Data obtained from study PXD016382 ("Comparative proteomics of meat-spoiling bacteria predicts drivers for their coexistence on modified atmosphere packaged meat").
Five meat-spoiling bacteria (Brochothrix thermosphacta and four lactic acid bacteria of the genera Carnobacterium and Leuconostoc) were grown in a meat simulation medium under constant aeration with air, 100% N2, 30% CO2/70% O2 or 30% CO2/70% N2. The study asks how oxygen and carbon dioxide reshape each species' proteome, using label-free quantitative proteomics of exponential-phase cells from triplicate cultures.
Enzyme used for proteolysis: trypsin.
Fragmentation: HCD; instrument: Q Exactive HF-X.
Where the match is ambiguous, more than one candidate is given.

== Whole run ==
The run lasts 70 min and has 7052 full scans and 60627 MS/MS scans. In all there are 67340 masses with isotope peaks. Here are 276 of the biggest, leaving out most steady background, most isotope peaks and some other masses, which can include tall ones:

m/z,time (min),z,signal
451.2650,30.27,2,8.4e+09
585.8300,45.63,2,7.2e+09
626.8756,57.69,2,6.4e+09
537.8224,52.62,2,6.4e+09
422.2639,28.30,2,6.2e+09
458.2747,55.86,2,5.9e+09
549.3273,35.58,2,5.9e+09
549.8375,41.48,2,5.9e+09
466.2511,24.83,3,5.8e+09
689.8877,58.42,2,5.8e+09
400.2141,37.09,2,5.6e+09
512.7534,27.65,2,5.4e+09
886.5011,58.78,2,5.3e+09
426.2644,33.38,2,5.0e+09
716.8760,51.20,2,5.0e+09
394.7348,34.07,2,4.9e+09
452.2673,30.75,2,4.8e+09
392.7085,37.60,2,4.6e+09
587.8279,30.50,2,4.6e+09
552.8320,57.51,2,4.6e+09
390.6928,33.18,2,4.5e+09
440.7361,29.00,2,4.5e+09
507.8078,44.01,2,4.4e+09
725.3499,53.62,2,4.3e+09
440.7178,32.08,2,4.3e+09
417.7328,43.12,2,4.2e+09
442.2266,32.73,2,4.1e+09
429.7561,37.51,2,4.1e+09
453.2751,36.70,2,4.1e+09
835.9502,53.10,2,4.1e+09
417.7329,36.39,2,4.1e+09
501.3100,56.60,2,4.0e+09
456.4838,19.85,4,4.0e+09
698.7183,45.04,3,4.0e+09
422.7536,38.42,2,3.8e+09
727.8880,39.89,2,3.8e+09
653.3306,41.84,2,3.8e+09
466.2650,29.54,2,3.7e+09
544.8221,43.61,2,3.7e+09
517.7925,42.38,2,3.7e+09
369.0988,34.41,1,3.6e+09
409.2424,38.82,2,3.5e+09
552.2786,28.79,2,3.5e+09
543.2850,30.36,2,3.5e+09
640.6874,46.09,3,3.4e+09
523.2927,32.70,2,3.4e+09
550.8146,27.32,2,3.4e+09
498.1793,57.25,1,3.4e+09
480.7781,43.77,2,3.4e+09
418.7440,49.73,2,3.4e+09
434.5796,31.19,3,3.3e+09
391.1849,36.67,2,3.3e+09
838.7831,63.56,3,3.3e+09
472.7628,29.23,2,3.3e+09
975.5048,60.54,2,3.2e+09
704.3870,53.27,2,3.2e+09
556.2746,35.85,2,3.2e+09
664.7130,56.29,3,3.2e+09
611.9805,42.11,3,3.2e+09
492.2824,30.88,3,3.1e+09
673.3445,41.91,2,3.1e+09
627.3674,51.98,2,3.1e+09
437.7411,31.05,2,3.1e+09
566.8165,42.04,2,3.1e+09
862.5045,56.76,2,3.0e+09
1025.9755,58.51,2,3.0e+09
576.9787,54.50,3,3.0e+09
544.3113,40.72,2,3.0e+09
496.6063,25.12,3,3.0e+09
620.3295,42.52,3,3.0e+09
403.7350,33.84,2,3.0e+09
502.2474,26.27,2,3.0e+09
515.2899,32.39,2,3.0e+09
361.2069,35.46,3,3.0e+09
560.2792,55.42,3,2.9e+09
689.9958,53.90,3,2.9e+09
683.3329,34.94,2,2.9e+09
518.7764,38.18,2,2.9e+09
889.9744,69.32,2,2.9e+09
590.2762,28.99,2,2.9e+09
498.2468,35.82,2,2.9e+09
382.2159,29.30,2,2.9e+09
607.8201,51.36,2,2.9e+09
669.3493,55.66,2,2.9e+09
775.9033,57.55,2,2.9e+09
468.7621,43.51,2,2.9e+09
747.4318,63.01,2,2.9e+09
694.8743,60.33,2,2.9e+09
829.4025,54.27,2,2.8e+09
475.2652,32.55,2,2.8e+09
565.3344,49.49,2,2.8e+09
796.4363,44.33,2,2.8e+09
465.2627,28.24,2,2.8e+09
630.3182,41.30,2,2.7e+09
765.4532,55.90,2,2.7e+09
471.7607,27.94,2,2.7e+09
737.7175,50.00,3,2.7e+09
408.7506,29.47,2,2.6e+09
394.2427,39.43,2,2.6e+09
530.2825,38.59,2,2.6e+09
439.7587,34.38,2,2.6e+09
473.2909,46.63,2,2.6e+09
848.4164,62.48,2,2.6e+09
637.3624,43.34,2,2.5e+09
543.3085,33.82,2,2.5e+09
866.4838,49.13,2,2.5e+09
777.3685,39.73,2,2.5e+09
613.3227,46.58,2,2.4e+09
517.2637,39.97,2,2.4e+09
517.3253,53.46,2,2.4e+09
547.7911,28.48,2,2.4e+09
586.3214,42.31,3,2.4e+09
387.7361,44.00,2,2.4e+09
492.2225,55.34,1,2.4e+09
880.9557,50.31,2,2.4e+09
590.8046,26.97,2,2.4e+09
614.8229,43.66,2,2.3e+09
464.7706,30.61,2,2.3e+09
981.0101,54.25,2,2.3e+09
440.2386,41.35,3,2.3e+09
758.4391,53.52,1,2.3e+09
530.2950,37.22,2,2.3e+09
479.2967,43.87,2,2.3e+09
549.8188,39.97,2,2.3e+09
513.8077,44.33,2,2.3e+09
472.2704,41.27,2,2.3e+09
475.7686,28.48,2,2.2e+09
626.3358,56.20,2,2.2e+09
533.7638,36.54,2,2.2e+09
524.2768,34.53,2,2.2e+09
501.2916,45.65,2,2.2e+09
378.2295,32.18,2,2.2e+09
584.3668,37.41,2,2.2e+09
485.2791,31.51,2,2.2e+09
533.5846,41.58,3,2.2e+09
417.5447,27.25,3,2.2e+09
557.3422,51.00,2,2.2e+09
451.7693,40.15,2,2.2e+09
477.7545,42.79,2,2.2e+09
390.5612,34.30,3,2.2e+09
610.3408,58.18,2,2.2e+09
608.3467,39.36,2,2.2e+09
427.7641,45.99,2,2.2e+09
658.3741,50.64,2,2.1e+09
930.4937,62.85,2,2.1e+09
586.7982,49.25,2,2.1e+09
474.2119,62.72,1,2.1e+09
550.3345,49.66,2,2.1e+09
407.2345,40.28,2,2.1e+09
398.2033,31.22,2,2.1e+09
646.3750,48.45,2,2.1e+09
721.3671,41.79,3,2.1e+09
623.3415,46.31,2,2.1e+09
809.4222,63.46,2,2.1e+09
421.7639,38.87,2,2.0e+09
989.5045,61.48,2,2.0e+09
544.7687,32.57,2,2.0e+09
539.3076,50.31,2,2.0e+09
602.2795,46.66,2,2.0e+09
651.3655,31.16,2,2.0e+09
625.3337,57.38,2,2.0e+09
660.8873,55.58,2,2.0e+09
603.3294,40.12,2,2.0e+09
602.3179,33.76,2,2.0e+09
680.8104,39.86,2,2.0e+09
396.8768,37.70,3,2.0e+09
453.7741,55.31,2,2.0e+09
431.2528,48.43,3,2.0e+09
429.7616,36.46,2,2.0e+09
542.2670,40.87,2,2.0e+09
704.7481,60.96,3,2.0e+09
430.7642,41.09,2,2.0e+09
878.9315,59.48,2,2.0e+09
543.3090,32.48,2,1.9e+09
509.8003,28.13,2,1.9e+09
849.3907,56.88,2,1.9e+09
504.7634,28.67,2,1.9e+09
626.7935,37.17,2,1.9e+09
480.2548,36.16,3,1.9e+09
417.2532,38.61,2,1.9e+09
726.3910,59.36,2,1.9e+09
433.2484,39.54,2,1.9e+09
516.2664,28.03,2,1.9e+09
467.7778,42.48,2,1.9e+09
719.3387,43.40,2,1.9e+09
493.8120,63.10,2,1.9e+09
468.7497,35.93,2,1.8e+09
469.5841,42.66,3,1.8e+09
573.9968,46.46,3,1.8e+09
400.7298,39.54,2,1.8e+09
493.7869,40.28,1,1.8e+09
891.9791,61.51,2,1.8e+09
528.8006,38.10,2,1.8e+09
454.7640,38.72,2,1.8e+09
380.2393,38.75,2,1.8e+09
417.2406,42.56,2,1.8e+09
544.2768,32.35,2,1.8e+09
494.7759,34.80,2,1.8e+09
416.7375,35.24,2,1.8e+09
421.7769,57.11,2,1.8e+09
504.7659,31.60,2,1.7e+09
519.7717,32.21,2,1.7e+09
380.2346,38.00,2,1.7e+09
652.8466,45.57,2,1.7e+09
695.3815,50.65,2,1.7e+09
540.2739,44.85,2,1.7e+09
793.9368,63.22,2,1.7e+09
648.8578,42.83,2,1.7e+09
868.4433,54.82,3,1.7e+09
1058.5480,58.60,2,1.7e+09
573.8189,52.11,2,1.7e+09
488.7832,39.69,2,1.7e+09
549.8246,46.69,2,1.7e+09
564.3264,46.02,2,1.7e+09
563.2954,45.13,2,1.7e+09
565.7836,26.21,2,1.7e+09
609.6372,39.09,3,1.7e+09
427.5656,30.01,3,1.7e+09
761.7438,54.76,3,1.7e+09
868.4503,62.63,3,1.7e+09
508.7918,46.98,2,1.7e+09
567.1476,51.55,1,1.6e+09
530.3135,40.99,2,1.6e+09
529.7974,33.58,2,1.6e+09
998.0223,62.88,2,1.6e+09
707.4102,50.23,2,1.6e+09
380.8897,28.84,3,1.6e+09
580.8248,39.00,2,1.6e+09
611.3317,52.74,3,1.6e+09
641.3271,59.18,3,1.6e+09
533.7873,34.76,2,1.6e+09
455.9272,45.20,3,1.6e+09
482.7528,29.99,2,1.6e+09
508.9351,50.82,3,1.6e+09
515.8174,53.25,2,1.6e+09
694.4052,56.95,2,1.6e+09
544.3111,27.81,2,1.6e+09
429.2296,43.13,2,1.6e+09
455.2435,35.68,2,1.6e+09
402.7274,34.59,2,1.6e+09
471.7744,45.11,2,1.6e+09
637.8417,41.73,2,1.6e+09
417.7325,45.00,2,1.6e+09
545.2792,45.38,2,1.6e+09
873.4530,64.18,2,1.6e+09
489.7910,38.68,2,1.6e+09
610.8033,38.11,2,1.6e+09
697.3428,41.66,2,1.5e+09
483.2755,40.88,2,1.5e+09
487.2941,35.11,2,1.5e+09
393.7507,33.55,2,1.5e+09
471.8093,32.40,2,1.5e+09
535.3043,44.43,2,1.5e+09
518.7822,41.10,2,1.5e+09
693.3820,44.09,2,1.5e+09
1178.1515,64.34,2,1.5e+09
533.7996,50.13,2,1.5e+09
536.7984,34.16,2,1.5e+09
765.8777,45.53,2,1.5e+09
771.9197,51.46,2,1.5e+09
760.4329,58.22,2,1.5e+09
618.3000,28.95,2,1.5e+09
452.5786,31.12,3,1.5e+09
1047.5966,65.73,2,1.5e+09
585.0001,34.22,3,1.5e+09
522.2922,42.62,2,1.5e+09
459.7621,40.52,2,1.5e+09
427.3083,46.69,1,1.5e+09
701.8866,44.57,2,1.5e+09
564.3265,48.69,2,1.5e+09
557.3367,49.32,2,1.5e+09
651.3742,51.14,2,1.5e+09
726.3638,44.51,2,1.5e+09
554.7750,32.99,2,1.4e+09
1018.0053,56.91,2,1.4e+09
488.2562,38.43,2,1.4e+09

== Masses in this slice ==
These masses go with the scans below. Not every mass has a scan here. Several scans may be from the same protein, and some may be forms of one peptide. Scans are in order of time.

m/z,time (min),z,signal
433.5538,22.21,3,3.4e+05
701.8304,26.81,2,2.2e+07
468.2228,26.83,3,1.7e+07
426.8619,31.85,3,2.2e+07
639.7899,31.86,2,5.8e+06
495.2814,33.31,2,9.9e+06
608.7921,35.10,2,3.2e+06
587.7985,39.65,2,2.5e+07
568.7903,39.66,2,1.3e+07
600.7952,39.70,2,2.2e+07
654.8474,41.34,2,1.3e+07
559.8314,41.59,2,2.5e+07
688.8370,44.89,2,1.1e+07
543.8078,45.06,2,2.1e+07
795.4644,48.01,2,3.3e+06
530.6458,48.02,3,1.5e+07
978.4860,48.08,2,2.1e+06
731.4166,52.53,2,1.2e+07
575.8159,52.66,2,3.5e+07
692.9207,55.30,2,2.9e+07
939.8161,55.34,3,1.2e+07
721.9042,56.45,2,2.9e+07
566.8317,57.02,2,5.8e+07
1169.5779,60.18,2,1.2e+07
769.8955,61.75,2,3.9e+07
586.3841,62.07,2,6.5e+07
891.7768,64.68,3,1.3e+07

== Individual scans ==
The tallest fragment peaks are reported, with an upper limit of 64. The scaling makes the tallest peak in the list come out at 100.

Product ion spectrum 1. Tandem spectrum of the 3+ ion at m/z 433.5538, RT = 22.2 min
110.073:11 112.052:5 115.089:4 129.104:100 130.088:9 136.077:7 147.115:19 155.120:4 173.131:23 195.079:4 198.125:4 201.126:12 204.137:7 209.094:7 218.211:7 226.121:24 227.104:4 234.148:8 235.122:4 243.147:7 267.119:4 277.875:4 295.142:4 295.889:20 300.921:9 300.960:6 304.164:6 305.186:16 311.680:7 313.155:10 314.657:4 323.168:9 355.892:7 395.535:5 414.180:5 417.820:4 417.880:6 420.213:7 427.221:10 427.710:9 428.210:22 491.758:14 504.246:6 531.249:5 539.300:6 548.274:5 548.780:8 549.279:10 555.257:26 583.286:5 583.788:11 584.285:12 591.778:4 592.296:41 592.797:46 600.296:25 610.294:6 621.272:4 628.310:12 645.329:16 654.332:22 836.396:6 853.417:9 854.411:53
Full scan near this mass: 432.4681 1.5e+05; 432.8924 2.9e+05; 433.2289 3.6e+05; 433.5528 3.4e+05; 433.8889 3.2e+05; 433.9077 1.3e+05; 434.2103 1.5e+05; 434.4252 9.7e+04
Candidates:
1. VGRPEDPQDGTK (confidence 99%)
Protein: UvrABC system protein A (uvrA, A0AB35FXW6)
Interpreted peaks: 129.104 -> a2; 600.296 -> y11^2; 654.332 -> b6; 147.115 -> y1; 305.186 -> y3; 645.329 -> y6; 628.310 -> y6-NH3; 323.168 -> y6^2; 130.088 -> y1-NH3; 420.213 -> y4; 539.300 -> b5; 548.274 -> y5; 531.249 -> y5-NH3; 314.657 -> y6-NH3^2; 591.778 -> y11-NH3^2

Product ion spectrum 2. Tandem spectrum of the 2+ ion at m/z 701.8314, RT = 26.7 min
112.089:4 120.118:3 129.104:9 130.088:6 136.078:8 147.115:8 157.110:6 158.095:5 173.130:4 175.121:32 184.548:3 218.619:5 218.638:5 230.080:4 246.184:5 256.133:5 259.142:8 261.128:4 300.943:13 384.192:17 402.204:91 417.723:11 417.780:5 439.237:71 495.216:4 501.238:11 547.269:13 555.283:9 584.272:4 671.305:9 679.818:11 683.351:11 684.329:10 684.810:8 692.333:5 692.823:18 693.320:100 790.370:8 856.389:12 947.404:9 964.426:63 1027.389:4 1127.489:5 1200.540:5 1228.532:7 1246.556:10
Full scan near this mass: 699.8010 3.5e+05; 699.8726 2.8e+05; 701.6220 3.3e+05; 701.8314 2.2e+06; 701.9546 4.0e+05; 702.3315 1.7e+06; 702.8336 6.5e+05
Candidates:
1. RFNETNSDYTR (confidence 99%)
Protein: UvrABC system protein A (uvrA, A0AB35FXW6)
Interpreted peaks: 693.320 -> parent-NH3^2; 439.237 -> y3; 964.426 -> b8; 175.121 -> y1; 692.823 -> parent-H2O^2; 547.269 -> b4; 856.389 -> y7; 1246.556 -> y10; 947.404 -> b8-NH3; 136.078 -> imm(Y); 259.142 -> y2-NH3; 1228.532 -> b10; 157.110 -> y1-H2O; 158.095 -> y1-NH3; 1200.540 -> a10; 1127.489 -> b9; 112.089 -> imm(R-NH3)

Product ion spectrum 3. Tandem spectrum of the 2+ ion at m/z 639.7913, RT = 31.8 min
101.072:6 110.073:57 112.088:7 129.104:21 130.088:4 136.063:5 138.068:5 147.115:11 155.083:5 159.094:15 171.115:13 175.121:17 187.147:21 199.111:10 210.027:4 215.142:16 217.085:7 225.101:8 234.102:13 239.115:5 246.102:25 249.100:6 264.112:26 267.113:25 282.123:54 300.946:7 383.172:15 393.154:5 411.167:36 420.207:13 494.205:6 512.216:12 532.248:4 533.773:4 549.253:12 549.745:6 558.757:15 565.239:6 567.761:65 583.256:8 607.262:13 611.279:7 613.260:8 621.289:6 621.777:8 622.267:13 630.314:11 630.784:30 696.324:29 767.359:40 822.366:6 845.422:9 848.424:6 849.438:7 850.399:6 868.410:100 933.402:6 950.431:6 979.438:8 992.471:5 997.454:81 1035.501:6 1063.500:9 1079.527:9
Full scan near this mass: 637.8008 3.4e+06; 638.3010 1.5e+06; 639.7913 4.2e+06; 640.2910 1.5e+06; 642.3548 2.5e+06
Candidates:
1. GSHETAFENMR (confidence 99%)
Protein: UvrABC system protein A (uvrA, A0AB35FXW6)
Interpreted peaks: 868.410 -> y7; 997.454 -> y8; 567.761 -> y9^2; 110.073 -> imm(H); 282.123 -> b3; 767.359 -> y6; 411.167 -> b4; 630.784 -> parent-H2O^2; 696.324 -> y5; 264.112 -> b3-H2O; 267.113 -> int HE; 175.121 -> y1; 383.172 -> a4; 558.757 -> y9-H2O^2; 420.207 -> y3; 512.216 -> b5; 549.253 -> y4; 979.438 -> y8-H2O; 583.256 -> b6; 225.101 -> int SH; 112.088 -> imm(R-NH3); 611.279 -> y10^2; 850.399 -> y7-H2O; 565.239 -> b6-H2O; 249.100 -> int HE-H2O; 494.205 -> b5-H2O; 239.115 -> int HE-CO; 393.154 -> b4-H2O

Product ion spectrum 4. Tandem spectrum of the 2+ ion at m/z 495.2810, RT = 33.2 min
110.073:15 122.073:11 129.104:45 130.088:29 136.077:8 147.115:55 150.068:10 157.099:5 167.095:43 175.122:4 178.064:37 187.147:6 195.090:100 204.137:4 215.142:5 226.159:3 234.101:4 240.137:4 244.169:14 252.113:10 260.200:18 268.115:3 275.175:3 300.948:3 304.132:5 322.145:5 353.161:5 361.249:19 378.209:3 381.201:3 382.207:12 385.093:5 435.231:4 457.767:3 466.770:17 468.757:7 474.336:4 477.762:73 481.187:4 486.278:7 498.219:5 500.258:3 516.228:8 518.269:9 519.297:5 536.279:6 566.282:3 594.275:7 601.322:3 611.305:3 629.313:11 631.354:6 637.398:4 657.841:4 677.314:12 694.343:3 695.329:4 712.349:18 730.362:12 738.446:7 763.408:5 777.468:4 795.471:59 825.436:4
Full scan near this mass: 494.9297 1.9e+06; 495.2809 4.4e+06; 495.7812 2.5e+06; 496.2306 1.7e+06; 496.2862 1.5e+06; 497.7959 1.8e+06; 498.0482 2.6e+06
Candidates:
1. GHGTYITIK (confidence 99%)
Protein: UvrABC system protein A (uvrA, A0AB35FXW6)
Interpreted peaks: 195.090 -> b2; 795.471 -> y7; 147.115 -> y1; 129.104 -> y1-H2O; 167.095 -> a2; 130.088 -> y1-NH3; 361.249 -> y3; 260.200 -> y2; 712.349 -> b7-H2O; 466.770 -> y8^2; 110.073 -> imm(H); 730.362 -> b7; 629.313 -> b6; 252.113 -> b3; 516.228 -> b5; 136.077 -> imm(Y); 486.278 -> parent-H2O^2; 738.446 -> y6; 187.147 -> int IT-CO; 498.219 -> b5-H2O; 304.132 -> int GTY-H2O; 215.142 -> int IT; 353.161 -> b4; 322.145 -> int GTY; 474.336 -> y4; 777.468 -> y7-H2O; 825.436 -> b8-H2O; 637.398 -> y5; 435.231 -> int GTYI; 234.101 -> b3-H2O; 611.305 -> b6-H2O; 378.209 -> int TYI; 457.767 -> y8-H2O^2

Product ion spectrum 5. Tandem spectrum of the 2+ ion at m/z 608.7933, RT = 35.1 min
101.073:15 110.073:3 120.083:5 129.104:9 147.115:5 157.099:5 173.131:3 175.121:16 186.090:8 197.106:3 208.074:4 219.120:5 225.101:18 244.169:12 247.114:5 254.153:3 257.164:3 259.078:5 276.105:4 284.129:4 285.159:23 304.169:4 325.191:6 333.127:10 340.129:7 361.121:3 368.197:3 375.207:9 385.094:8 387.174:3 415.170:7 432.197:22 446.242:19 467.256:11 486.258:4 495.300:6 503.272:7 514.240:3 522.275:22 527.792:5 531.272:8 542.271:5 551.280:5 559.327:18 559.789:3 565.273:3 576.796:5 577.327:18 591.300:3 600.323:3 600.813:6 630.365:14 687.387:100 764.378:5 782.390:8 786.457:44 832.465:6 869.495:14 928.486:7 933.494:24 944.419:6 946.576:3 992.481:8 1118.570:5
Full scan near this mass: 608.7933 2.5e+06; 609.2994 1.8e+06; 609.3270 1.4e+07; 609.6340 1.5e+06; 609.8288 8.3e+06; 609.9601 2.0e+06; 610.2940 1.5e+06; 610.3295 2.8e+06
Candidates:
1. SHDIDVM[+15.9949]IDR (confidence 90%)
Protein: UvrABC system protein A (uvrA, A0AB35FXW6)
Interpreted peaks: 225.101 -> b2; 175.121 -> y1; 992.481 -> y8; 340.129 -> b3; 928.486 -> y8-CH4SO; 576.796 -> parent-CH4SO^2; 565.273 -> y9^2; 110.073 -> imm(H); 197.106 -> a2
Probably mixed in: VGQM[+15.9949]VGALAAER/2 at m/z 609.33, with 157.099 -> b2; 285.159 -> b3; 432.197 -> b4; 446.242 -> y4; 559.327 -> y5; 630.365 -> y6; 687.387 -> y7; 786.457 -> y8; 933.494 -> y9; 1118.570 -> y11

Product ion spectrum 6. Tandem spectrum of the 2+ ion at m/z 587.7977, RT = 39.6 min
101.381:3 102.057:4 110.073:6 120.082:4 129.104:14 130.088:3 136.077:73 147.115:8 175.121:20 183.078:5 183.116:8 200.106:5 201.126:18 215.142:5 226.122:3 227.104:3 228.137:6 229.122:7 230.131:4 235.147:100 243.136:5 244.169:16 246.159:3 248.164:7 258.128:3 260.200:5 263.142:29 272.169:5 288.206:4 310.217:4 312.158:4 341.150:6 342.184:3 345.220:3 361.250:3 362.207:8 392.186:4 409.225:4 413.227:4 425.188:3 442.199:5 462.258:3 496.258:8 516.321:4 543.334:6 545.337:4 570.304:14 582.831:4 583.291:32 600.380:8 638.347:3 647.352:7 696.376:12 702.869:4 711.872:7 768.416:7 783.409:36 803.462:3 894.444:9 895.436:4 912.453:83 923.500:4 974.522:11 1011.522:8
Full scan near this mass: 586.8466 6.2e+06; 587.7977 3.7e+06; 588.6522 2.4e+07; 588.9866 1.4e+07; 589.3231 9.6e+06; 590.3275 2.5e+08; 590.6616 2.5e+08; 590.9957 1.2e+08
Candidates:
1. YVESLSSYAR (confidence 99%)
Protein: UvrABC system protein A (uvrA, A0AB35FXW6)
Interpreted peaks: 235.147 -> a2; 912.453 -> y8; 136.077 -> imm(Y); 783.409 -> y7; 583.291 -> y5; 263.142 -> b2; 175.121 -> y1; 201.126 -> int SL; 696.376 -> y6; 894.444 -> y8-H2O; 496.258 -> y4; 183.116 -> int SL-H2O; 1011.522 -> y9; 229.122 -> int VE; 392.186 -> b3; 102.057 -> imm(E); 409.225 -> y3; 246.159 -> y2

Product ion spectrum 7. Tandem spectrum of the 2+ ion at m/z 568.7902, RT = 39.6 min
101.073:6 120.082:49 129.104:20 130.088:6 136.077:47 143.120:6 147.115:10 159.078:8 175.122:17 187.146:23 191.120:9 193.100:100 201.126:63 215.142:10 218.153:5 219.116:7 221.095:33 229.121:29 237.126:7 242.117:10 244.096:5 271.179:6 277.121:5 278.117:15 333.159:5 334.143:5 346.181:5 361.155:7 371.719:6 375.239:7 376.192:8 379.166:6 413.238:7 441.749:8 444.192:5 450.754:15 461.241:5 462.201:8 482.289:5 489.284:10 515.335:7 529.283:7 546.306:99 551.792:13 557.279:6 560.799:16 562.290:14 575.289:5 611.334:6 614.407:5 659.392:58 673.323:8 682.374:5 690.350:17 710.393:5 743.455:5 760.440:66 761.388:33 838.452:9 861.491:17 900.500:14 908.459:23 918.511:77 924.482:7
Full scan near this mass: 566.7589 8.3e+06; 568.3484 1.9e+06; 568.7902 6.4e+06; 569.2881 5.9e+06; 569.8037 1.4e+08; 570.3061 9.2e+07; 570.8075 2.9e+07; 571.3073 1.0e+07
Candidates:
1. DLFAQTNEAK (confidence 99%)
Protein: UvrABC system protein A (uvrA, A0AB35FXW6)
Interpreted peaks: 201.126 -> a2; 120.082 -> imm(F); 761.388 -> y7; 229.121 -> b2; 908.459 -> y8; 129.104 -> y1-H2O; 690.350 -> y6; 562.290 -> y5; 147.115 -> y1; 376.192 -> b3; 673.323 -> y6-NH3; 101.073 -> imm(Q); 557.279 -> b5-H2O; 130.088 -> y1-NH3; 461.241 -> y4; 218.153 -> y2; 575.289 -> b5

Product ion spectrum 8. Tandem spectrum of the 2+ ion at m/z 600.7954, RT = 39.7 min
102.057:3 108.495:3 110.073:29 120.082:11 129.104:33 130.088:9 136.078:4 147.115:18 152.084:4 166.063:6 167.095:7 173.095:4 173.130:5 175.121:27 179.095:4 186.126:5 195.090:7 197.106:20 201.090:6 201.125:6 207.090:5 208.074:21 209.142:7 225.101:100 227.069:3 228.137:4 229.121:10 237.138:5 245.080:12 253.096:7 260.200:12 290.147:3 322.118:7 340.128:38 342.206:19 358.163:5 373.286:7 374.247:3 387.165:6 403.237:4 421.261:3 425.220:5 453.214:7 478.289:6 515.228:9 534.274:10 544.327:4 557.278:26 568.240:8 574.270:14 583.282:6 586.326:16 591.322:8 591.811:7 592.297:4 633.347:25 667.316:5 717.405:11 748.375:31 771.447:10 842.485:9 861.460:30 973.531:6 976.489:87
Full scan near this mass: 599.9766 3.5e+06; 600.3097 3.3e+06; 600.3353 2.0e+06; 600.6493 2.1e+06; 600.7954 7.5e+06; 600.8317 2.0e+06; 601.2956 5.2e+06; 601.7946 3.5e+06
Against scan 5, this peptide measures about 16.00 Da lighter. The peaks in common include that scan's b2, b3 and y1. Shifted by that mass, divided by the ion's charge: scan 5's y8 to 976.489, y9^2 to 557.278.
Candidates:
1. SHDIDVMIDR (confidence 99%)
Protein: UvrABC system protein A (uvrA, A0AB35FXW6)
Interpreted peaks: 225.101 -> b2; 976.489 -> y8; 340.128 -> b3; 748.375 -> y6; 861.460 -> y7; 110.073 -> imm(H); 175.121 -> y1; 557.278 -> y9^2; 633.347 -> y5; 197.106 -> a2; 229.121 -> int DI; 534.274 -> y4; 568.240 -> b5; 253.096 -> int HD; 322.118 -> b3-H2O; 453.214 -> b4; 201.125 -> int DI-CO; 207.090 -> b2-H2O; 667.316 -> b6; 425.220 -> a4; 403.237 -> y3; 290.147 -> y2

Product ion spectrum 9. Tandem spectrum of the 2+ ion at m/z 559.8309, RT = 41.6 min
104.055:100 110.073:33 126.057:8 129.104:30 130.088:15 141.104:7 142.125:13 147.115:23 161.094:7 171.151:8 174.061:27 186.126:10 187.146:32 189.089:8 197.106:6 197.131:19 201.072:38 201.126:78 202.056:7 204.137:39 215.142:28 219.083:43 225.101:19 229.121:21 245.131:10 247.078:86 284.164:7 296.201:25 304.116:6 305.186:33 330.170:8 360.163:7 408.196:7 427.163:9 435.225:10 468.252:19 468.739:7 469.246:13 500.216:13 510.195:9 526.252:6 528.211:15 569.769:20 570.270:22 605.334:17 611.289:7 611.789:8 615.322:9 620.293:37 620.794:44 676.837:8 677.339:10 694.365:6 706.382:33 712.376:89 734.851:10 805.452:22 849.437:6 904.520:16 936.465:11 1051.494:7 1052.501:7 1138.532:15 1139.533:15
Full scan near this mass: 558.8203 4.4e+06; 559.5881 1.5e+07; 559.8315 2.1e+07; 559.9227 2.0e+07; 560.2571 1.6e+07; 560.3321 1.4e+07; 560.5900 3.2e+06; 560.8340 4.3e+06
Candidates:
1. LTVVTGLSGSGK (confidence 99%)
Protein: UvrABC system protein A (uvrA, A0AB35FXW6)
Interpreted peaks: 204.137 -> y2; 706.382 -> y8; 187.146 -> a2; 129.104 -> y1-H2O; 215.142 -> b2; 296.201 -> b3-H2O; 147.115 -> y1; 805.452 -> y9; 197.131 -> b2-H2O; 605.334 -> y7; 904.520 -> y10; 130.088 -> y1-NH3; 186.126 -> y2-H2O; 435.225 -> y5

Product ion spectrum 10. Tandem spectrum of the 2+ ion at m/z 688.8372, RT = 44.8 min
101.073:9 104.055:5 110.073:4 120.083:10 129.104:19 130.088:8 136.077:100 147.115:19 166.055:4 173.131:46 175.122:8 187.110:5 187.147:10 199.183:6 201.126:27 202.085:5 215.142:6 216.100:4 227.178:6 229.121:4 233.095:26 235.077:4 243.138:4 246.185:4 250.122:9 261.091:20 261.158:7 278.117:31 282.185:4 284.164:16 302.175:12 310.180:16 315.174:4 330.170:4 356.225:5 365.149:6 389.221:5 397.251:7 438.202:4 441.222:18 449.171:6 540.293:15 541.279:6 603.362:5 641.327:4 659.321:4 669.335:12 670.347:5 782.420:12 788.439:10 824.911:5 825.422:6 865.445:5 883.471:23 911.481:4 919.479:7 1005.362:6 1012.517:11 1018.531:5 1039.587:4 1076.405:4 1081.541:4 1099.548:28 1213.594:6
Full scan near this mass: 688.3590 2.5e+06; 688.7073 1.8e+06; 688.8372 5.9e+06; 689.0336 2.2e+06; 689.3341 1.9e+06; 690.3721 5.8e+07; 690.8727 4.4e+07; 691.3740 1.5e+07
Candidates:
1. YNSETLEVMYK (confidence 90%)
Protein: UvrABC system protein A (uvrA, A0AB35FXW6)
Interpreted peaks: 136.077 -> imm(Y); 278.117 -> b2; 1099.548 -> y9; 883.471 -> y7; 261.091 -> b2-NH3; 147.115 -> y1; 129.104 -> y1-H2O; 441.222 -> y3; 310.180 -> y2; 540.293 -> y4; 782.420 -> y6; 669.335 -> y5; 1012.517 -> y8; 187.147 -> int TL-CO; 250.122 -> a2; 130.088 -> y1-NH3; 215.142 -> int TL; 1213.594 -> y10; 365.149 -> b3; 104.055 -> imm(M); 202.085 -> int NS; 1081.541 -> y9-H2O; 243.138 -> int LE; 229.121 -> int EV
Probably mixed in: TVTIPTGSTASQMGQTLQNK/3 at m/z 688.36, with 201.126 -> b2; 261.158 -> y2; 302.175 -> b3; 389.221 -> y3; 788.439 -> y7; 919.479 -> y8

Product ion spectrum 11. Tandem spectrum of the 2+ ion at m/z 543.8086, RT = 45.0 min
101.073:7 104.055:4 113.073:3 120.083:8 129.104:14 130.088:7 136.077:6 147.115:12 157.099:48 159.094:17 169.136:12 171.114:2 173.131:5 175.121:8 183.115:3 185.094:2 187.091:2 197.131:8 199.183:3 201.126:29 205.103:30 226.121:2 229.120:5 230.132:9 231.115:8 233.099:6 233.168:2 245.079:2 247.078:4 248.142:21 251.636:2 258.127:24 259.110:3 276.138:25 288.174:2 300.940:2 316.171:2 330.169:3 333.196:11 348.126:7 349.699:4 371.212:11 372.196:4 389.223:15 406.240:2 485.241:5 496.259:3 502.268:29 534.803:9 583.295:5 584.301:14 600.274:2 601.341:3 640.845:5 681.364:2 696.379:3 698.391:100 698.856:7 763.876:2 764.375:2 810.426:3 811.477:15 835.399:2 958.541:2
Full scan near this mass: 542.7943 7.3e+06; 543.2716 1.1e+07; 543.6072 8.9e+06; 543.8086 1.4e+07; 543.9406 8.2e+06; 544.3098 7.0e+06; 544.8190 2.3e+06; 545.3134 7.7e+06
Candidates:
1. QFIPVPTER (confidence 99%)
Protein: UvrABC system protein A (uvrA, A0AB35FXW6)
Interpreted peaks: 698.391 -> y6; 502.268 -> y4; 276.138 -> b2; 258.127 -> b2-H2O; 248.142 -> a2; 811.477 -> y7; 389.223 -> b3; 169.136 -> int PV-CO; 371.212 -> b3-H2O; 534.803 -> parent-H2O^2; 120.083 -> imm(F); 175.121 -> y1; 197.131 -> int PV; 101.073 -> a1; 485.241 -> y4-NH3; 349.699 -> y6^2; 372.196 -> b3-NH3; 259.110 -> b2-NH3; 601.341 -> y5; 681.364 -> y6-NH3; 251.636 -> y4^2; 958.541 -> y8; 406.240 -> y7^2
Probably mixed in: TMDIGGDKNLSYWK/3 at m/z 543.27, with 147.115 -> y1; 233.099 -> b2; 333.196 -> y2; 348.126 -> b3; 496.259 -> y3; 583.295 -> y4; 696.379 -> y5; 810.426 -> y6

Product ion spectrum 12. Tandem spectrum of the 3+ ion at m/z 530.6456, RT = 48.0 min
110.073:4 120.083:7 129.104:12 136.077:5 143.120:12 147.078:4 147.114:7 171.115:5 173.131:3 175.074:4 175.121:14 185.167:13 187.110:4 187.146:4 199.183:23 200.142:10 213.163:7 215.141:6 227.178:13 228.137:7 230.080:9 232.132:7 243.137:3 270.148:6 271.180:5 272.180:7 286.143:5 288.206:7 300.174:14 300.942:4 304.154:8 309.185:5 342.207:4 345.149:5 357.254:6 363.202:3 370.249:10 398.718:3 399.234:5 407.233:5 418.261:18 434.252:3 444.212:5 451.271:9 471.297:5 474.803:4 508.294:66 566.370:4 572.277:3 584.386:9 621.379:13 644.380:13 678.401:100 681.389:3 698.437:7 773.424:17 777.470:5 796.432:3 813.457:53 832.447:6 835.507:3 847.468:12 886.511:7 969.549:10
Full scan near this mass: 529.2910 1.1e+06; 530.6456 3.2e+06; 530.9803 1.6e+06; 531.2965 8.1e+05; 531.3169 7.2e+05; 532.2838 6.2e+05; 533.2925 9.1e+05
Candidates:
1. KLQTINDVGLGYIR (confidence 99%)
Protein: UvrABC system protein A (uvrA, A0AB35FXW6)
Interpreted peaks: 678.401 -> y6; 508.294 -> y4; 813.457 -> b7; 175.121 -> y1; 621.379 -> y5; 143.120 -> int GL-CO; 200.142 -> int IN-CO; 370.249 -> b3; 969.549 -> b9; 584.386 -> b5; 230.080 -> int ND; 451.271 -> y3; 228.137 -> int IN; 288.206 -> y2; 215.141 -> int TI; 444.212 -> int TIND; 407.233 -> b7^2; 171.115 -> int GL; 777.470 -> y7; 471.297 -> b4; 136.077 -> imm(Y); 271.180 -> y2-NH3; 187.146 -> int TI-CO; 566.370 -> b5-H2O; 398.718 -> b7-NH3^2; 796.432 -> b7-NH3

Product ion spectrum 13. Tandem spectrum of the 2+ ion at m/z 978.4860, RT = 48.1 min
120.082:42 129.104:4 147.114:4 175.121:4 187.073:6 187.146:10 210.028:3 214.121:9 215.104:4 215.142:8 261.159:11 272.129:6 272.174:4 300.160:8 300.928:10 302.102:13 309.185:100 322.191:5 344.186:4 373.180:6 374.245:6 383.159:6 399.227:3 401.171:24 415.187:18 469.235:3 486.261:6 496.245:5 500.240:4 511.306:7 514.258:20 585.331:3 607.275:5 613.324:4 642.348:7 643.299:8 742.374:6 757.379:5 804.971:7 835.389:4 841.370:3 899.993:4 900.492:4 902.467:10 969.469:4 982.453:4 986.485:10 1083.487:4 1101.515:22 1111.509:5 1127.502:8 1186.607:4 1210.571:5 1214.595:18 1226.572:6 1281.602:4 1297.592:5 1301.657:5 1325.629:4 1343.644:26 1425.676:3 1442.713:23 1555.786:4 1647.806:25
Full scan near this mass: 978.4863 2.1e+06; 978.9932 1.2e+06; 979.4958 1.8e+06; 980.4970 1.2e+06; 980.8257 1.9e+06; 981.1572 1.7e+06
Candidates:
1. VDGEIVEIDTQDMHLNK (confidence 99%)
Protein: a variant or close relative of UvrABC system protein A (uvrA, A0AB35FXW6)
Interpreted peaks: 1343.644 -> y11; 401.171 -> b4; 1442.713 -> y12; 1101.515 -> y9; 514.258 -> b5; 1214.595 -> y10; 415.187 -> int DGEI; 302.102 -> int DGE; 261.159 -> y2; 986.485 -> y8; 300.160 -> int GEI; 511.306 -> y4; 642.348 -> y5; 374.245 -> y3; 383.159 -> b4-H2O; 742.374 -> b7; 272.129 -> b3; 373.180 -> a4; 486.261 -> a5; 496.245 -> b5-H2O; 757.379 -> y6; 1297.592 -> b12-NH3; 1325.629 -> y11-H2O; 147.114 -> y1; 129.104 -> y1-H2O; 613.324 -> b6; 215.104 -> b2; 1555.786 -> y13; 969.469 -> parent-H2O^2; 1425.676 -> y12-NH3; 399.227 -> int GEIV; 585.331 -> a6

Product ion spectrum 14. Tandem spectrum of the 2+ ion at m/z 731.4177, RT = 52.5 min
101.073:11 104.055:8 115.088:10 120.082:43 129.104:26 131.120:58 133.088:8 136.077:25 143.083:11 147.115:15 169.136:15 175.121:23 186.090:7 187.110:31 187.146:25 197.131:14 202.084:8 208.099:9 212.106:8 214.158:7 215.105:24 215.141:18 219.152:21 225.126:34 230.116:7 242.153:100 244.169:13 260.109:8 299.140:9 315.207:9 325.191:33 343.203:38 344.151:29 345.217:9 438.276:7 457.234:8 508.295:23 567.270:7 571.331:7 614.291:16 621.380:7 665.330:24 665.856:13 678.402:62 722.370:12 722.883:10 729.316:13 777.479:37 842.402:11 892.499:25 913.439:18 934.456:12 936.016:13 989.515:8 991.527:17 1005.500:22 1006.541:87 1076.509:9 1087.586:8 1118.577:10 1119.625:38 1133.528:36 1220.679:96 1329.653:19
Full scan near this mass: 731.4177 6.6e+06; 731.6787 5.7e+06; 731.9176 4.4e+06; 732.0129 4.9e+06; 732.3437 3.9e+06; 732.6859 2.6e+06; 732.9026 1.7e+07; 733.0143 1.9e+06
Against scan 12, this peptide measures about 128.09 Da lighter. The peaks in common include scan 12's y1, y4, y5, y6 and y7. Shifted by that mass: scan 12's b3 to 242.153 (b2 here), b4 to 343.203 (b3 here).
Candidates:
1. LQTINDVGLGYIR (confidence 99%)
Protein: UvrABC system protein A (uvrA, A0AB35FXW6)
Interpreted peaks: 242.153 -> b2; 1220.679 -> y11; 1006.541 -> y9; 678.402 -> y6; 1119.625 -> y10; 343.203 -> b3; 777.479 -> y7; 225.126 -> b2-NH3; 325.191 -> b3-H2O; 187.110 -> int DV-CO; 892.499 -> y8; 136.077 -> imm(Y); 187.146 -> int TI-CO; 215.105 -> int DV; 508.295 -> y4; 175.121 -> y1; 215.141 -> int TI; 197.131 -> int TI-H2O; 101.073 -> imm(Q); 315.207 -> a3; 212.106 -> int QT-H2O; 989.515 -> y9-NH3; 214.158 -> a2; 438.276 -> b4-H2O; 230.116 -> int QT; 621.380 -> y5

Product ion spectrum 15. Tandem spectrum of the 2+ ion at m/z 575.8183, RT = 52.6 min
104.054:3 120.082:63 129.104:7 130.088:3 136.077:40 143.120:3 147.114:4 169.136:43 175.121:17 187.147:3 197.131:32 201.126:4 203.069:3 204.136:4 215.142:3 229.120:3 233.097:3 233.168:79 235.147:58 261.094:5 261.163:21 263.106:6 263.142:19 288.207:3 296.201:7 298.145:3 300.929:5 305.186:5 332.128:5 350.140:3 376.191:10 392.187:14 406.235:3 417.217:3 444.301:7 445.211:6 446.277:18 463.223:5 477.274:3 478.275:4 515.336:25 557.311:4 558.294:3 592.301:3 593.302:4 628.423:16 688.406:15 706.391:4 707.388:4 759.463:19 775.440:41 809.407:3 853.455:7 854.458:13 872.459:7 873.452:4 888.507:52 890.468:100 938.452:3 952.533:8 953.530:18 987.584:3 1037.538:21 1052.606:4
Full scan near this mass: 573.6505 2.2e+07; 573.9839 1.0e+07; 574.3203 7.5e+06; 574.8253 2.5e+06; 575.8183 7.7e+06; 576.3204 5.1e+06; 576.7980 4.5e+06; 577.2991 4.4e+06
Candidates:
1. LFDSIESAIR (confidence 99%)
Protein: UvrABC system protein A (uvrA, A0AB35FXW6)
Interpreted peaks: 890.468 -> y8; 233.168 -> a2; 120.082 -> imm(F); 775.440 -> y7; 1037.538 -> y9; 261.163 -> b2; 446.277 -> y4; 175.121 -> y1; 688.406 -> y6; 376.191 -> b3; 872.459 -> y8-H2O; 445.211 -> b4-H2O; 263.106 -> int FD; 463.223 -> b4; 332.128 -> int FDS-H2O; 557.311 -> y5-H2O; 201.126 -> int SI; 203.069 -> int DS; 350.140 -> int FDS; 288.207 -> y2; 558.294 -> b5-H2O

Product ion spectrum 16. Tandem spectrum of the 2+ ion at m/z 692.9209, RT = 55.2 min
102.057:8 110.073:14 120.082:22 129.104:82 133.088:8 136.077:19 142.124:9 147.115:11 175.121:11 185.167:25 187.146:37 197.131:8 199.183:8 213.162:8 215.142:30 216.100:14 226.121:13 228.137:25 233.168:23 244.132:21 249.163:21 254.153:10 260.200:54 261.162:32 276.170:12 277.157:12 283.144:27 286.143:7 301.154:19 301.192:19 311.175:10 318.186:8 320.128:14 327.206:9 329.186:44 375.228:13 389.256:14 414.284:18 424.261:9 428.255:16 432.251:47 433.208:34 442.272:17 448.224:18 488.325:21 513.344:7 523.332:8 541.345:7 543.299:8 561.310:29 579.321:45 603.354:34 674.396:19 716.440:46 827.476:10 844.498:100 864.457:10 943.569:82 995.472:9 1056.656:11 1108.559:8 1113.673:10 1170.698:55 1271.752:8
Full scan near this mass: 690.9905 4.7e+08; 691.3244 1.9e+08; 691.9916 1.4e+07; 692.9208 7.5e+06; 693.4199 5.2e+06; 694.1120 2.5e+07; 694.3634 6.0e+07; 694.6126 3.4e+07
Candidates:
1. LTGGLVQLDVITR (confidence 99%)
Protein: UvrABC system protein A (uvrA, A0AB35FXW6)
Interpreted peaks: 844.498 -> y7; 943.569 -> y8; 1170.698 -> y11; 716.440 -> y6; 329.186 -> b4; 187.146 -> a2; 603.354 -> y5; 215.142 -> b2; 228.137 -> int VQ; 185.167 -> int LV-CO; 488.325 -> y4; 301.192 -> a4; 442.272 -> b5; 216.100 -> int TGG; 389.256 -> y3; 276.170 -> y2; 1056.656 -> y9; 175.121 -> y1; 1113.673 -> y10; 311.175 -> b4-H2O; 827.476 -> y7-NH3; 254.153 -> b3-H2O; 424.261 -> b5-H2O; 327.206 -> int GGLV; 523.332 -> b6-H2O; 213.162 -> int LV; 197.131 -> b2-H2O; 1271.752 -> y12; 513.344 -> a6; 541.345 -> b6

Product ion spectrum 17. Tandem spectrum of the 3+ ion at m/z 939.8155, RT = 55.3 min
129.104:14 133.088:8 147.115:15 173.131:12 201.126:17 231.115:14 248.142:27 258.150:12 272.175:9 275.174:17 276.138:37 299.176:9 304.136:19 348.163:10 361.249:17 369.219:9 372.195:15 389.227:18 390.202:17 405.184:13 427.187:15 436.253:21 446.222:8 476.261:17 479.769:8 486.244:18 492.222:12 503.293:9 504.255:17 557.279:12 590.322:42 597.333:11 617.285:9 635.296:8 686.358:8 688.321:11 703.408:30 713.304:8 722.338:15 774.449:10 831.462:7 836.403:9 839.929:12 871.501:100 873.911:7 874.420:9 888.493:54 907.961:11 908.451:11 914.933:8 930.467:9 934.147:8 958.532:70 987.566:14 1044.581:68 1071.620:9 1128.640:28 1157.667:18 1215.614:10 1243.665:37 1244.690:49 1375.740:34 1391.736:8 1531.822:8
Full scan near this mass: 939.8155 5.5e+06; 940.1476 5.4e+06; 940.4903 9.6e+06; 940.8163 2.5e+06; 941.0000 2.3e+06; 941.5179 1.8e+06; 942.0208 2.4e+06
Candidates:
1. QFLGQMDKPDVDSIDGLSPAISIDQK (confidence 90%)
Protein: UvrABC system protein A (uvrA, A0AB35FXW6)
Interpreted peaks: 871.501 -> y8; 958.532 -> y9; 590.322 -> y5; 1243.665 -> y12; 276.138 -> b2; 703.408 -> y6; 1128.640 -> y11; 248.142 -> a2; 436.253 -> y8^2; 389.227 -> b3; 390.202 -> y3; 275.174 -> y2; 372.195 -> b3-NH3; 722.338 -> b13-H2O^2; 147.115 -> y1; 427.187 -> int PDVD; 129.104 -> y1-H2O; 557.279 -> b5-NH3; 258.150 -> y2-NH3; 597.333 -> int PAISID; 688.321 -> b6-NH3; 774.449 -> y7; 836.403 -> b15-H2O^2; 930.467 -> b8-H2O; 299.176 -> int LGQ; 1071.620 -> y10; 369.219 -> int LSPA; 874.420 -> b16^2+i; 503.293 -> y4; 479.769 -> y9^2; 934.147 -> parent-NH3^3; 873.911 -> b16^2
Probably mixed in: SIM[+15.9949]GVMSLGVGQGADVTIK/2 at m/z 939.99, with 201.126 -> b2; 348.163 -> b3; 361.249 -> y3; 405.184 -> b4; 504.255 -> b5; 635.296 -> b6; 831.462 -> y8; 888.493 -> y9; 1044.581 -> y11; 1157.667 -> y12; 1375.740 -> y14

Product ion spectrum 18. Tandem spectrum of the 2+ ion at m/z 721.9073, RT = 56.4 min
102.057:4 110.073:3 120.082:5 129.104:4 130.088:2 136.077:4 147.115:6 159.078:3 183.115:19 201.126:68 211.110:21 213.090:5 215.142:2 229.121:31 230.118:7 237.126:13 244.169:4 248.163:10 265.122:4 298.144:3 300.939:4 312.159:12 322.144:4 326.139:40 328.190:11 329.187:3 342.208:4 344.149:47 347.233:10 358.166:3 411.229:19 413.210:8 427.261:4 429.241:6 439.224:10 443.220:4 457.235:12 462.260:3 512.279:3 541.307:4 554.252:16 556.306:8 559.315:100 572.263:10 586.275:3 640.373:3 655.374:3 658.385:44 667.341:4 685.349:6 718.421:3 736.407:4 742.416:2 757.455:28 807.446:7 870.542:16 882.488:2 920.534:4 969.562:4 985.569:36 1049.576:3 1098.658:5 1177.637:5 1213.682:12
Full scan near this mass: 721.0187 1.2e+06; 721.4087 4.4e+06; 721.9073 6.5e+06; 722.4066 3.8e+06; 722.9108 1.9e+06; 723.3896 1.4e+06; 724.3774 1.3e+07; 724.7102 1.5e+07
Candidates:
1. EVDIDLVVPDVTK via the M+1 peak (confidence 99%)
Protein: UvrABC system protein A (uvrA, A0AB35FXW6)
Interpreted peaks: 559.315 -> y5; 201.126 -> a2; 344.149 -> b3; 658.385 -> y6; 326.139 -> b3-H2O; 985.569 -> y9; 229.121 -> b2; 757.455 -> y7; 211.110 -> b2-H2O; 411.229 -> int VVPD; 554.252 -> b5-H2O; 870.542 -> y8; 1213.682 -> y11; 457.235 -> b4; 312.159 -> int VPD; 328.190 -> int VDI; 248.163 -> y2; 439.224 -> b4-H2O; 572.263 -> b5; 347.233 -> y3; 413.210 -> int PDVT; 429.241 -> a4; 685.349 -> b6; 147.115 -> y1; 213.090 -> int PD; 1098.658 -> y10; 443.220 -> int VDID; 427.261 -> y8-NH3^2; 129.104 -> y1-H2O; 541.307 -> y5-H2O; 342.208 -> int IDL; 102.057 -> a1; 667.341 -> b6-H2O; 462.260 -> y4; 640.373 -> y6-H2O; 130.088 -> y1-NH3

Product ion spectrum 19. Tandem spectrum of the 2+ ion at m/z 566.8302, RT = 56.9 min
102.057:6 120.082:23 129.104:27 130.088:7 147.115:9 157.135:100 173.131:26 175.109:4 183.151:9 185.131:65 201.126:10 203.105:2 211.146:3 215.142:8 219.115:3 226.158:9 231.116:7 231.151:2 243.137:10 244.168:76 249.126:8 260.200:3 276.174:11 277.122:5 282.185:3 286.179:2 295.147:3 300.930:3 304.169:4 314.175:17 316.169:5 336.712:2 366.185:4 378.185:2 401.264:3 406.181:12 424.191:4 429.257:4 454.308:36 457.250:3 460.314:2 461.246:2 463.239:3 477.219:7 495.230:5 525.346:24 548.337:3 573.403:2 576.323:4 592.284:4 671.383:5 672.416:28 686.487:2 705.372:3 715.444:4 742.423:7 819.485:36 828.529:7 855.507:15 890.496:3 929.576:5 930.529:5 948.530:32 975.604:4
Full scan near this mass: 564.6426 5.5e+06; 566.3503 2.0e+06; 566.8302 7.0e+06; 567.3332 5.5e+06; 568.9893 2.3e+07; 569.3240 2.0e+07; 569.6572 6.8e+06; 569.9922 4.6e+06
Candidates:
1. ALEFFAPIPK (confidence 99%)
Protein: UvrABC system protein A (uvrA, A0AB35FXW6)
Interpreted peaks: 157.135 -> a2; 244.168 -> y2; 185.131 -> b2; 454.308 -> y4; 819.485 -> y7; 948.530 -> y8; 672.416 -> y6; 129.104 -> y1-H2O; 525.346 -> y5; 120.082 -> imm(F); 314.175 -> b3; 406.181 -> int EFF-H2O; 243.137 -> int LE; 183.151 -> int PI-CO; 226.158 -> y2-H2O; 147.115 -> y1; 249.126 -> int EF-CO; 215.142 -> int LE-CO; 130.088 -> y1-NH3; 102.057 -> imm(E); 495.230 -> int EFFA; 316.169 -> int FAP; 277.122 -> int EF; 366.185 -> int FFA; 424.191 -> int EFF; 429.257 -> int FAPI; 211.146 -> int PI; 282.185 -> int API; 219.115 -> int FA; 463.239 -> int FFAP; 295.147 -> int FF; 461.246 -> b4; 336.712 -> y6^2; 286.179 -> a3

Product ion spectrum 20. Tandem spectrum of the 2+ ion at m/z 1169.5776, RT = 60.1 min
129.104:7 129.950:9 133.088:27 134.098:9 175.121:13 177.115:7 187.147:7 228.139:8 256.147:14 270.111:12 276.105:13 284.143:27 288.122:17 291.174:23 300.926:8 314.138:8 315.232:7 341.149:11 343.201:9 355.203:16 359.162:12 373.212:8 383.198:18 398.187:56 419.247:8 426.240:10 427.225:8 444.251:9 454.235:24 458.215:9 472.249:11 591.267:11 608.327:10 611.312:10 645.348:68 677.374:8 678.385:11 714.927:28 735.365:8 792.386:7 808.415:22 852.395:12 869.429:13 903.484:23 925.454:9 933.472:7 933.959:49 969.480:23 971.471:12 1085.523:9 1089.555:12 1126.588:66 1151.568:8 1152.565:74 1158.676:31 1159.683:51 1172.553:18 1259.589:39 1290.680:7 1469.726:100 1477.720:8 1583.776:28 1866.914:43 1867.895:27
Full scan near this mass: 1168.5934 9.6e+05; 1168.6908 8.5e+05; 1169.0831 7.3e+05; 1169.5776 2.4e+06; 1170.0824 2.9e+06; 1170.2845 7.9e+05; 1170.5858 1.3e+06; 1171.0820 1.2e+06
Candidates:
1. EGTIAPWNPISSNYYPEMLR (confidence 99%)
Protein: UvrABC system protein A (uvrA, A0AB35FXW6)
Interpreted peaks: 1469.726 -> y12; 645.348 -> y5; 398.187 -> int PWN; 933.959 -> y15^2; 1866.914 -> y15; 1259.589 -> y10; 1583.776 -> y13; 284.143 -> int PW; 454.235 -> b5-H2O; 969.480 -> y16^2; 808.415 -> y6; 1172.553 -> y9; 383.198 -> b4-H2O; 288.122 -> b3; 256.147 -> int PW-CO; 175.121 -> y1; 869.429 -> b8; 852.395 -> b8-NH3; 971.471 -> y7; 270.111 -> b3-H2O; 472.249 -> b5; 608.327 -> int PWNPI; 1085.523 -> y8; 343.201 -> int GTIA; 925.454 -> y15-NH3^2; 444.251 -> a5; 735.365 -> y12^2; 419.247 -> y3; 792.386 -> y13^2

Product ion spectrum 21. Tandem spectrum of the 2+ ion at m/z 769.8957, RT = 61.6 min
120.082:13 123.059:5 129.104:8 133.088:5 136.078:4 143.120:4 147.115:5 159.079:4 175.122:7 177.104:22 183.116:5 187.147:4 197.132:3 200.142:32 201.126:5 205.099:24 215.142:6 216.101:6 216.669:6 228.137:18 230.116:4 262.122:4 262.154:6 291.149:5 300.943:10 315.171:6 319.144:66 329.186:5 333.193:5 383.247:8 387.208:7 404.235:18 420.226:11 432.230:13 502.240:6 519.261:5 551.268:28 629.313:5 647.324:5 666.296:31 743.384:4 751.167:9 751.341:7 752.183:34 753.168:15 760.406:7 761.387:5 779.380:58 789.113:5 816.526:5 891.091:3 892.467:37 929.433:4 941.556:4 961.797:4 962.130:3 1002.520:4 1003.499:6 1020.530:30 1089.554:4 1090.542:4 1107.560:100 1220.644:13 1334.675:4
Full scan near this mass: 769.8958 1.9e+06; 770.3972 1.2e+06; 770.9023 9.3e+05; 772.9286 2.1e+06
Candidates:
1. GFNISQILDMSASR (confidence 99%)
Protein: a variant or close relative of UvrABC system protein A (uvrA, A0AB35FXW6)
Interpreted peaks: 1107.560 -> y10; 319.144 -> b3; 779.380 -> y7; 892.467 -> y8; 200.142 -> int NI-CO; 666.296 -> y6; 1020.530 -> y9; 551.268 -> y5; 205.099 -> b2; 177.104 -> a2; 404.235 -> a4; 228.137 -> int NI; 120.082 -> imm(F); 1220.644 -> y11; 432.230 -> b4; 420.226 -> y4; 760.406 -> b7; 175.122 -> y1; 216.101 -> int SQ; 262.154 -> y2; 1003.499 -> y9-NH3; 502.240 -> b5-NH3; 315.171 -> int NIS; 291.149 -> a3; 329.186 -> int ISQ; 333.193 -> y3; 629.313 -> b6-H2O; 519.261 -> b5; 761.387 -> parent-NH3^2; 183.116 -> int IS-H2O; 201.126 -> int IS; 647.324 -> b6; 743.384 -> b7-NH3; 1002.520 -> y9-H2O; 262.122 -> int FN; 1089.554 -> y10-H2O; 1090.542 -> y10-NH3; 159.079 -> int SA

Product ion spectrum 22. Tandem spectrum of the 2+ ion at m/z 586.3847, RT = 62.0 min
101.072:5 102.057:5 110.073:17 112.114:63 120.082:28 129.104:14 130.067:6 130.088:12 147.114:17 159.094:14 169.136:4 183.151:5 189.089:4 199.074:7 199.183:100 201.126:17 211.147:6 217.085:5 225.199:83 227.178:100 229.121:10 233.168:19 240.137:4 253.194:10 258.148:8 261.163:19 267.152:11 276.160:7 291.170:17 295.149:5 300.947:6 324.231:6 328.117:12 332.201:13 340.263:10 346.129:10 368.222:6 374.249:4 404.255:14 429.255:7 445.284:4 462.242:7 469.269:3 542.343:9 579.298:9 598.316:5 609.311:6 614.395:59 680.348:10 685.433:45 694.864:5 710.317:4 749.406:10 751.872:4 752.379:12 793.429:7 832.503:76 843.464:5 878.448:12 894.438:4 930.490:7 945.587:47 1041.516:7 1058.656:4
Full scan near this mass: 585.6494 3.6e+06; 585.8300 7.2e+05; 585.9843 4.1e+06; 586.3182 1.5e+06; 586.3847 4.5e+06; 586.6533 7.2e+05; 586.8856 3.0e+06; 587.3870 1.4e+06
Candidates:
1. LLIFAPIISGK (confidence 99%)
Protein: UvrABC system protein A (uvrA, A0AB35FXW6)
Interpreted peaks: 199.183 -> a2; 227.178 -> b2; 832.503 -> y8; 614.395 -> y6; 945.587 -> y9; 685.433 -> y7; 120.082 -> imm(F); 233.168 -> int IF-CO; 261.163 -> int IF; 147.114 -> y1; 291.170 -> y3; 201.126 -> int IS; 129.104 -> y1-H2O; 404.255 -> y4; 332.201 -> int IFA; 130.088 -> y1-NH3; 340.263 -> b3; 258.148 -> int ISG; 429.255 -> int IFAP; 211.147 -> int PI; 324.231 -> int PII; 183.151 -> int PI-CO; 240.137 -> int ISG-H2O; 445.284 -> int LIFA; 374.249 -> int LIF

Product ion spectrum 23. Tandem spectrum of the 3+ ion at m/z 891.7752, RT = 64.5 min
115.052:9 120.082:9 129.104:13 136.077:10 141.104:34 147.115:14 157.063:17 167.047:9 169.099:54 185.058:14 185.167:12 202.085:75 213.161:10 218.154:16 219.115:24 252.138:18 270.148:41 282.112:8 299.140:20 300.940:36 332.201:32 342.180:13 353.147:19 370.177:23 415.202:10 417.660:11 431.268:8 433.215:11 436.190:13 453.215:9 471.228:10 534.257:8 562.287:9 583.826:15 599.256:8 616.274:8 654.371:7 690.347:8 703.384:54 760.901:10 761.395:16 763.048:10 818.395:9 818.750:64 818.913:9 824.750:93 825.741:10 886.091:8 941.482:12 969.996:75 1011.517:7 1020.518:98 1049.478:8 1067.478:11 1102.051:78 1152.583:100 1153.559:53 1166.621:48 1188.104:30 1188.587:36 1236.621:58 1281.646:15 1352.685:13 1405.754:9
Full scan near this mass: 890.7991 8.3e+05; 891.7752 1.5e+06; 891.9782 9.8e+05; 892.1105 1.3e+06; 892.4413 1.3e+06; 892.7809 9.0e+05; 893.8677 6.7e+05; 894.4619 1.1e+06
Compared with scan 7, this peptide measures about 1536.74 Da heavier. Recurring here: that scan's y1, y2, y5, y6 and y7.
Candidates:
1. SNPATYTGVFDDIRDLFAQTNEAK (confidence 99%)
Protein: UvrABC system protein A (uvrA, A0AB35FXW6)
Interpreted peaks: 1152.583 -> y20^2; 1020.518 -> y18^2; 824.750 -> y22^3; 1102.051 -> y19^2; 202.085 -> b2; 969.996 -> y17^2; 1236.621 -> y22^2; 169.099 -> int PA; 703.384 -> y12^2; 270.148 -> int PAT; 141.104 -> int PA-CO; 332.201 -> int LFA; 1188.104 -> y21^2; 219.115 -> int FA; 370.177 -> b4; 299.140 -> b3; 353.147 -> b4-NH3; 252.138 -> int PAT-H2O; 218.154 -> y2; 761.395 -> y7; 147.115 -> y1; 185.058 -> b2-NH3; 342.180 -> a4; 129.104 -> y1-H2O; 941.482 -> y16^2; 433.215 -> int PATY; 136.077 -> imm(Y); 760.901 -> y13^2; 471.228 -> b5; 415.202 -> int AQTN; 562.287 -> y5; 1405.754 -> y12; 453.215 -> b5-H2O; 120.082 -> imm(F); 616.274 -> b6-H2O; 282.112 -> b3-NH3; 886.091 -> parent-NH3^3; 690.347 -> y6; 1011.517 -> y18-H2O^2

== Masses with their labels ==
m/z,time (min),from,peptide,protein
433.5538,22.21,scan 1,VGRPEDPQDGTK,uvrA
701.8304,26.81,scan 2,RFNETNSDYTR,uvrA
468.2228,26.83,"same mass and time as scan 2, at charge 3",RFNETNSDYTR,uvrA
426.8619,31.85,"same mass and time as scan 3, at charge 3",GSHETAFENMR,uvrA
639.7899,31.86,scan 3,GSHETAFENMR,uvrA
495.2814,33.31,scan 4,GHGTYITIK,uvrA
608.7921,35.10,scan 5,SHDIDVM[+15.9949]IDR,uvrA
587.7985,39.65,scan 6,YVESLSSYAR,uvrA
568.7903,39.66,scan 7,DLFAQTNEAK,uvrA
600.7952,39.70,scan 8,SHDIDVMIDR,uvrA
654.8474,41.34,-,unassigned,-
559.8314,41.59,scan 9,LTVVTGLSGSGK,uvrA
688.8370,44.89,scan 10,YNSETLEVMYK,uvrA
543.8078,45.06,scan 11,QFIPVPTER,uvrA
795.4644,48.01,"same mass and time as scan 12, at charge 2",KLQTINDVGLGYIR,uvrA
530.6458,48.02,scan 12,KLQTINDVGLGYIR,uvrA
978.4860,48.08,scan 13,VDGEIVEIDTQDMHLNK,a variant or close relative of uvrA
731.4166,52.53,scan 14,LQTINDVGLGYIR,uvrA
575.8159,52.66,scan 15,LFDSIESAIR,uvrA
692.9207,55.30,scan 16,LTGGLVQLDVITR,uvrA
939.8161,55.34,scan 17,QFLGQMDKPDVDSIDGLSPAISIDQK,uvrA
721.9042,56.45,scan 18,EVDIDLVVPDVTK via the M+1 peak,uvrA
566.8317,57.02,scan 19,ALEFFAPIPK,uvrA
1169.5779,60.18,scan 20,EGTIAPWNPISSNYYPEMLR,uvrA
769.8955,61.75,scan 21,GFNISQILDMSASR,a variant or close relative of uvrA
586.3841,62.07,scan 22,LLIFAPIISGK,uvrA
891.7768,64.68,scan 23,SNPATYTGVFDDIRDLFAQTNEAK,uvrA

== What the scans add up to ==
- Scans 1, 2, 3, 4, 5, 6, 7, 8, 9, 10, 11, 12, 13, 14, 15, 16, 17, 18, 19, 20, 21, 22 and 23: 22 peptides of UvrABC system protein A (uvrA, A0AB35FXW6) or of its close relatives.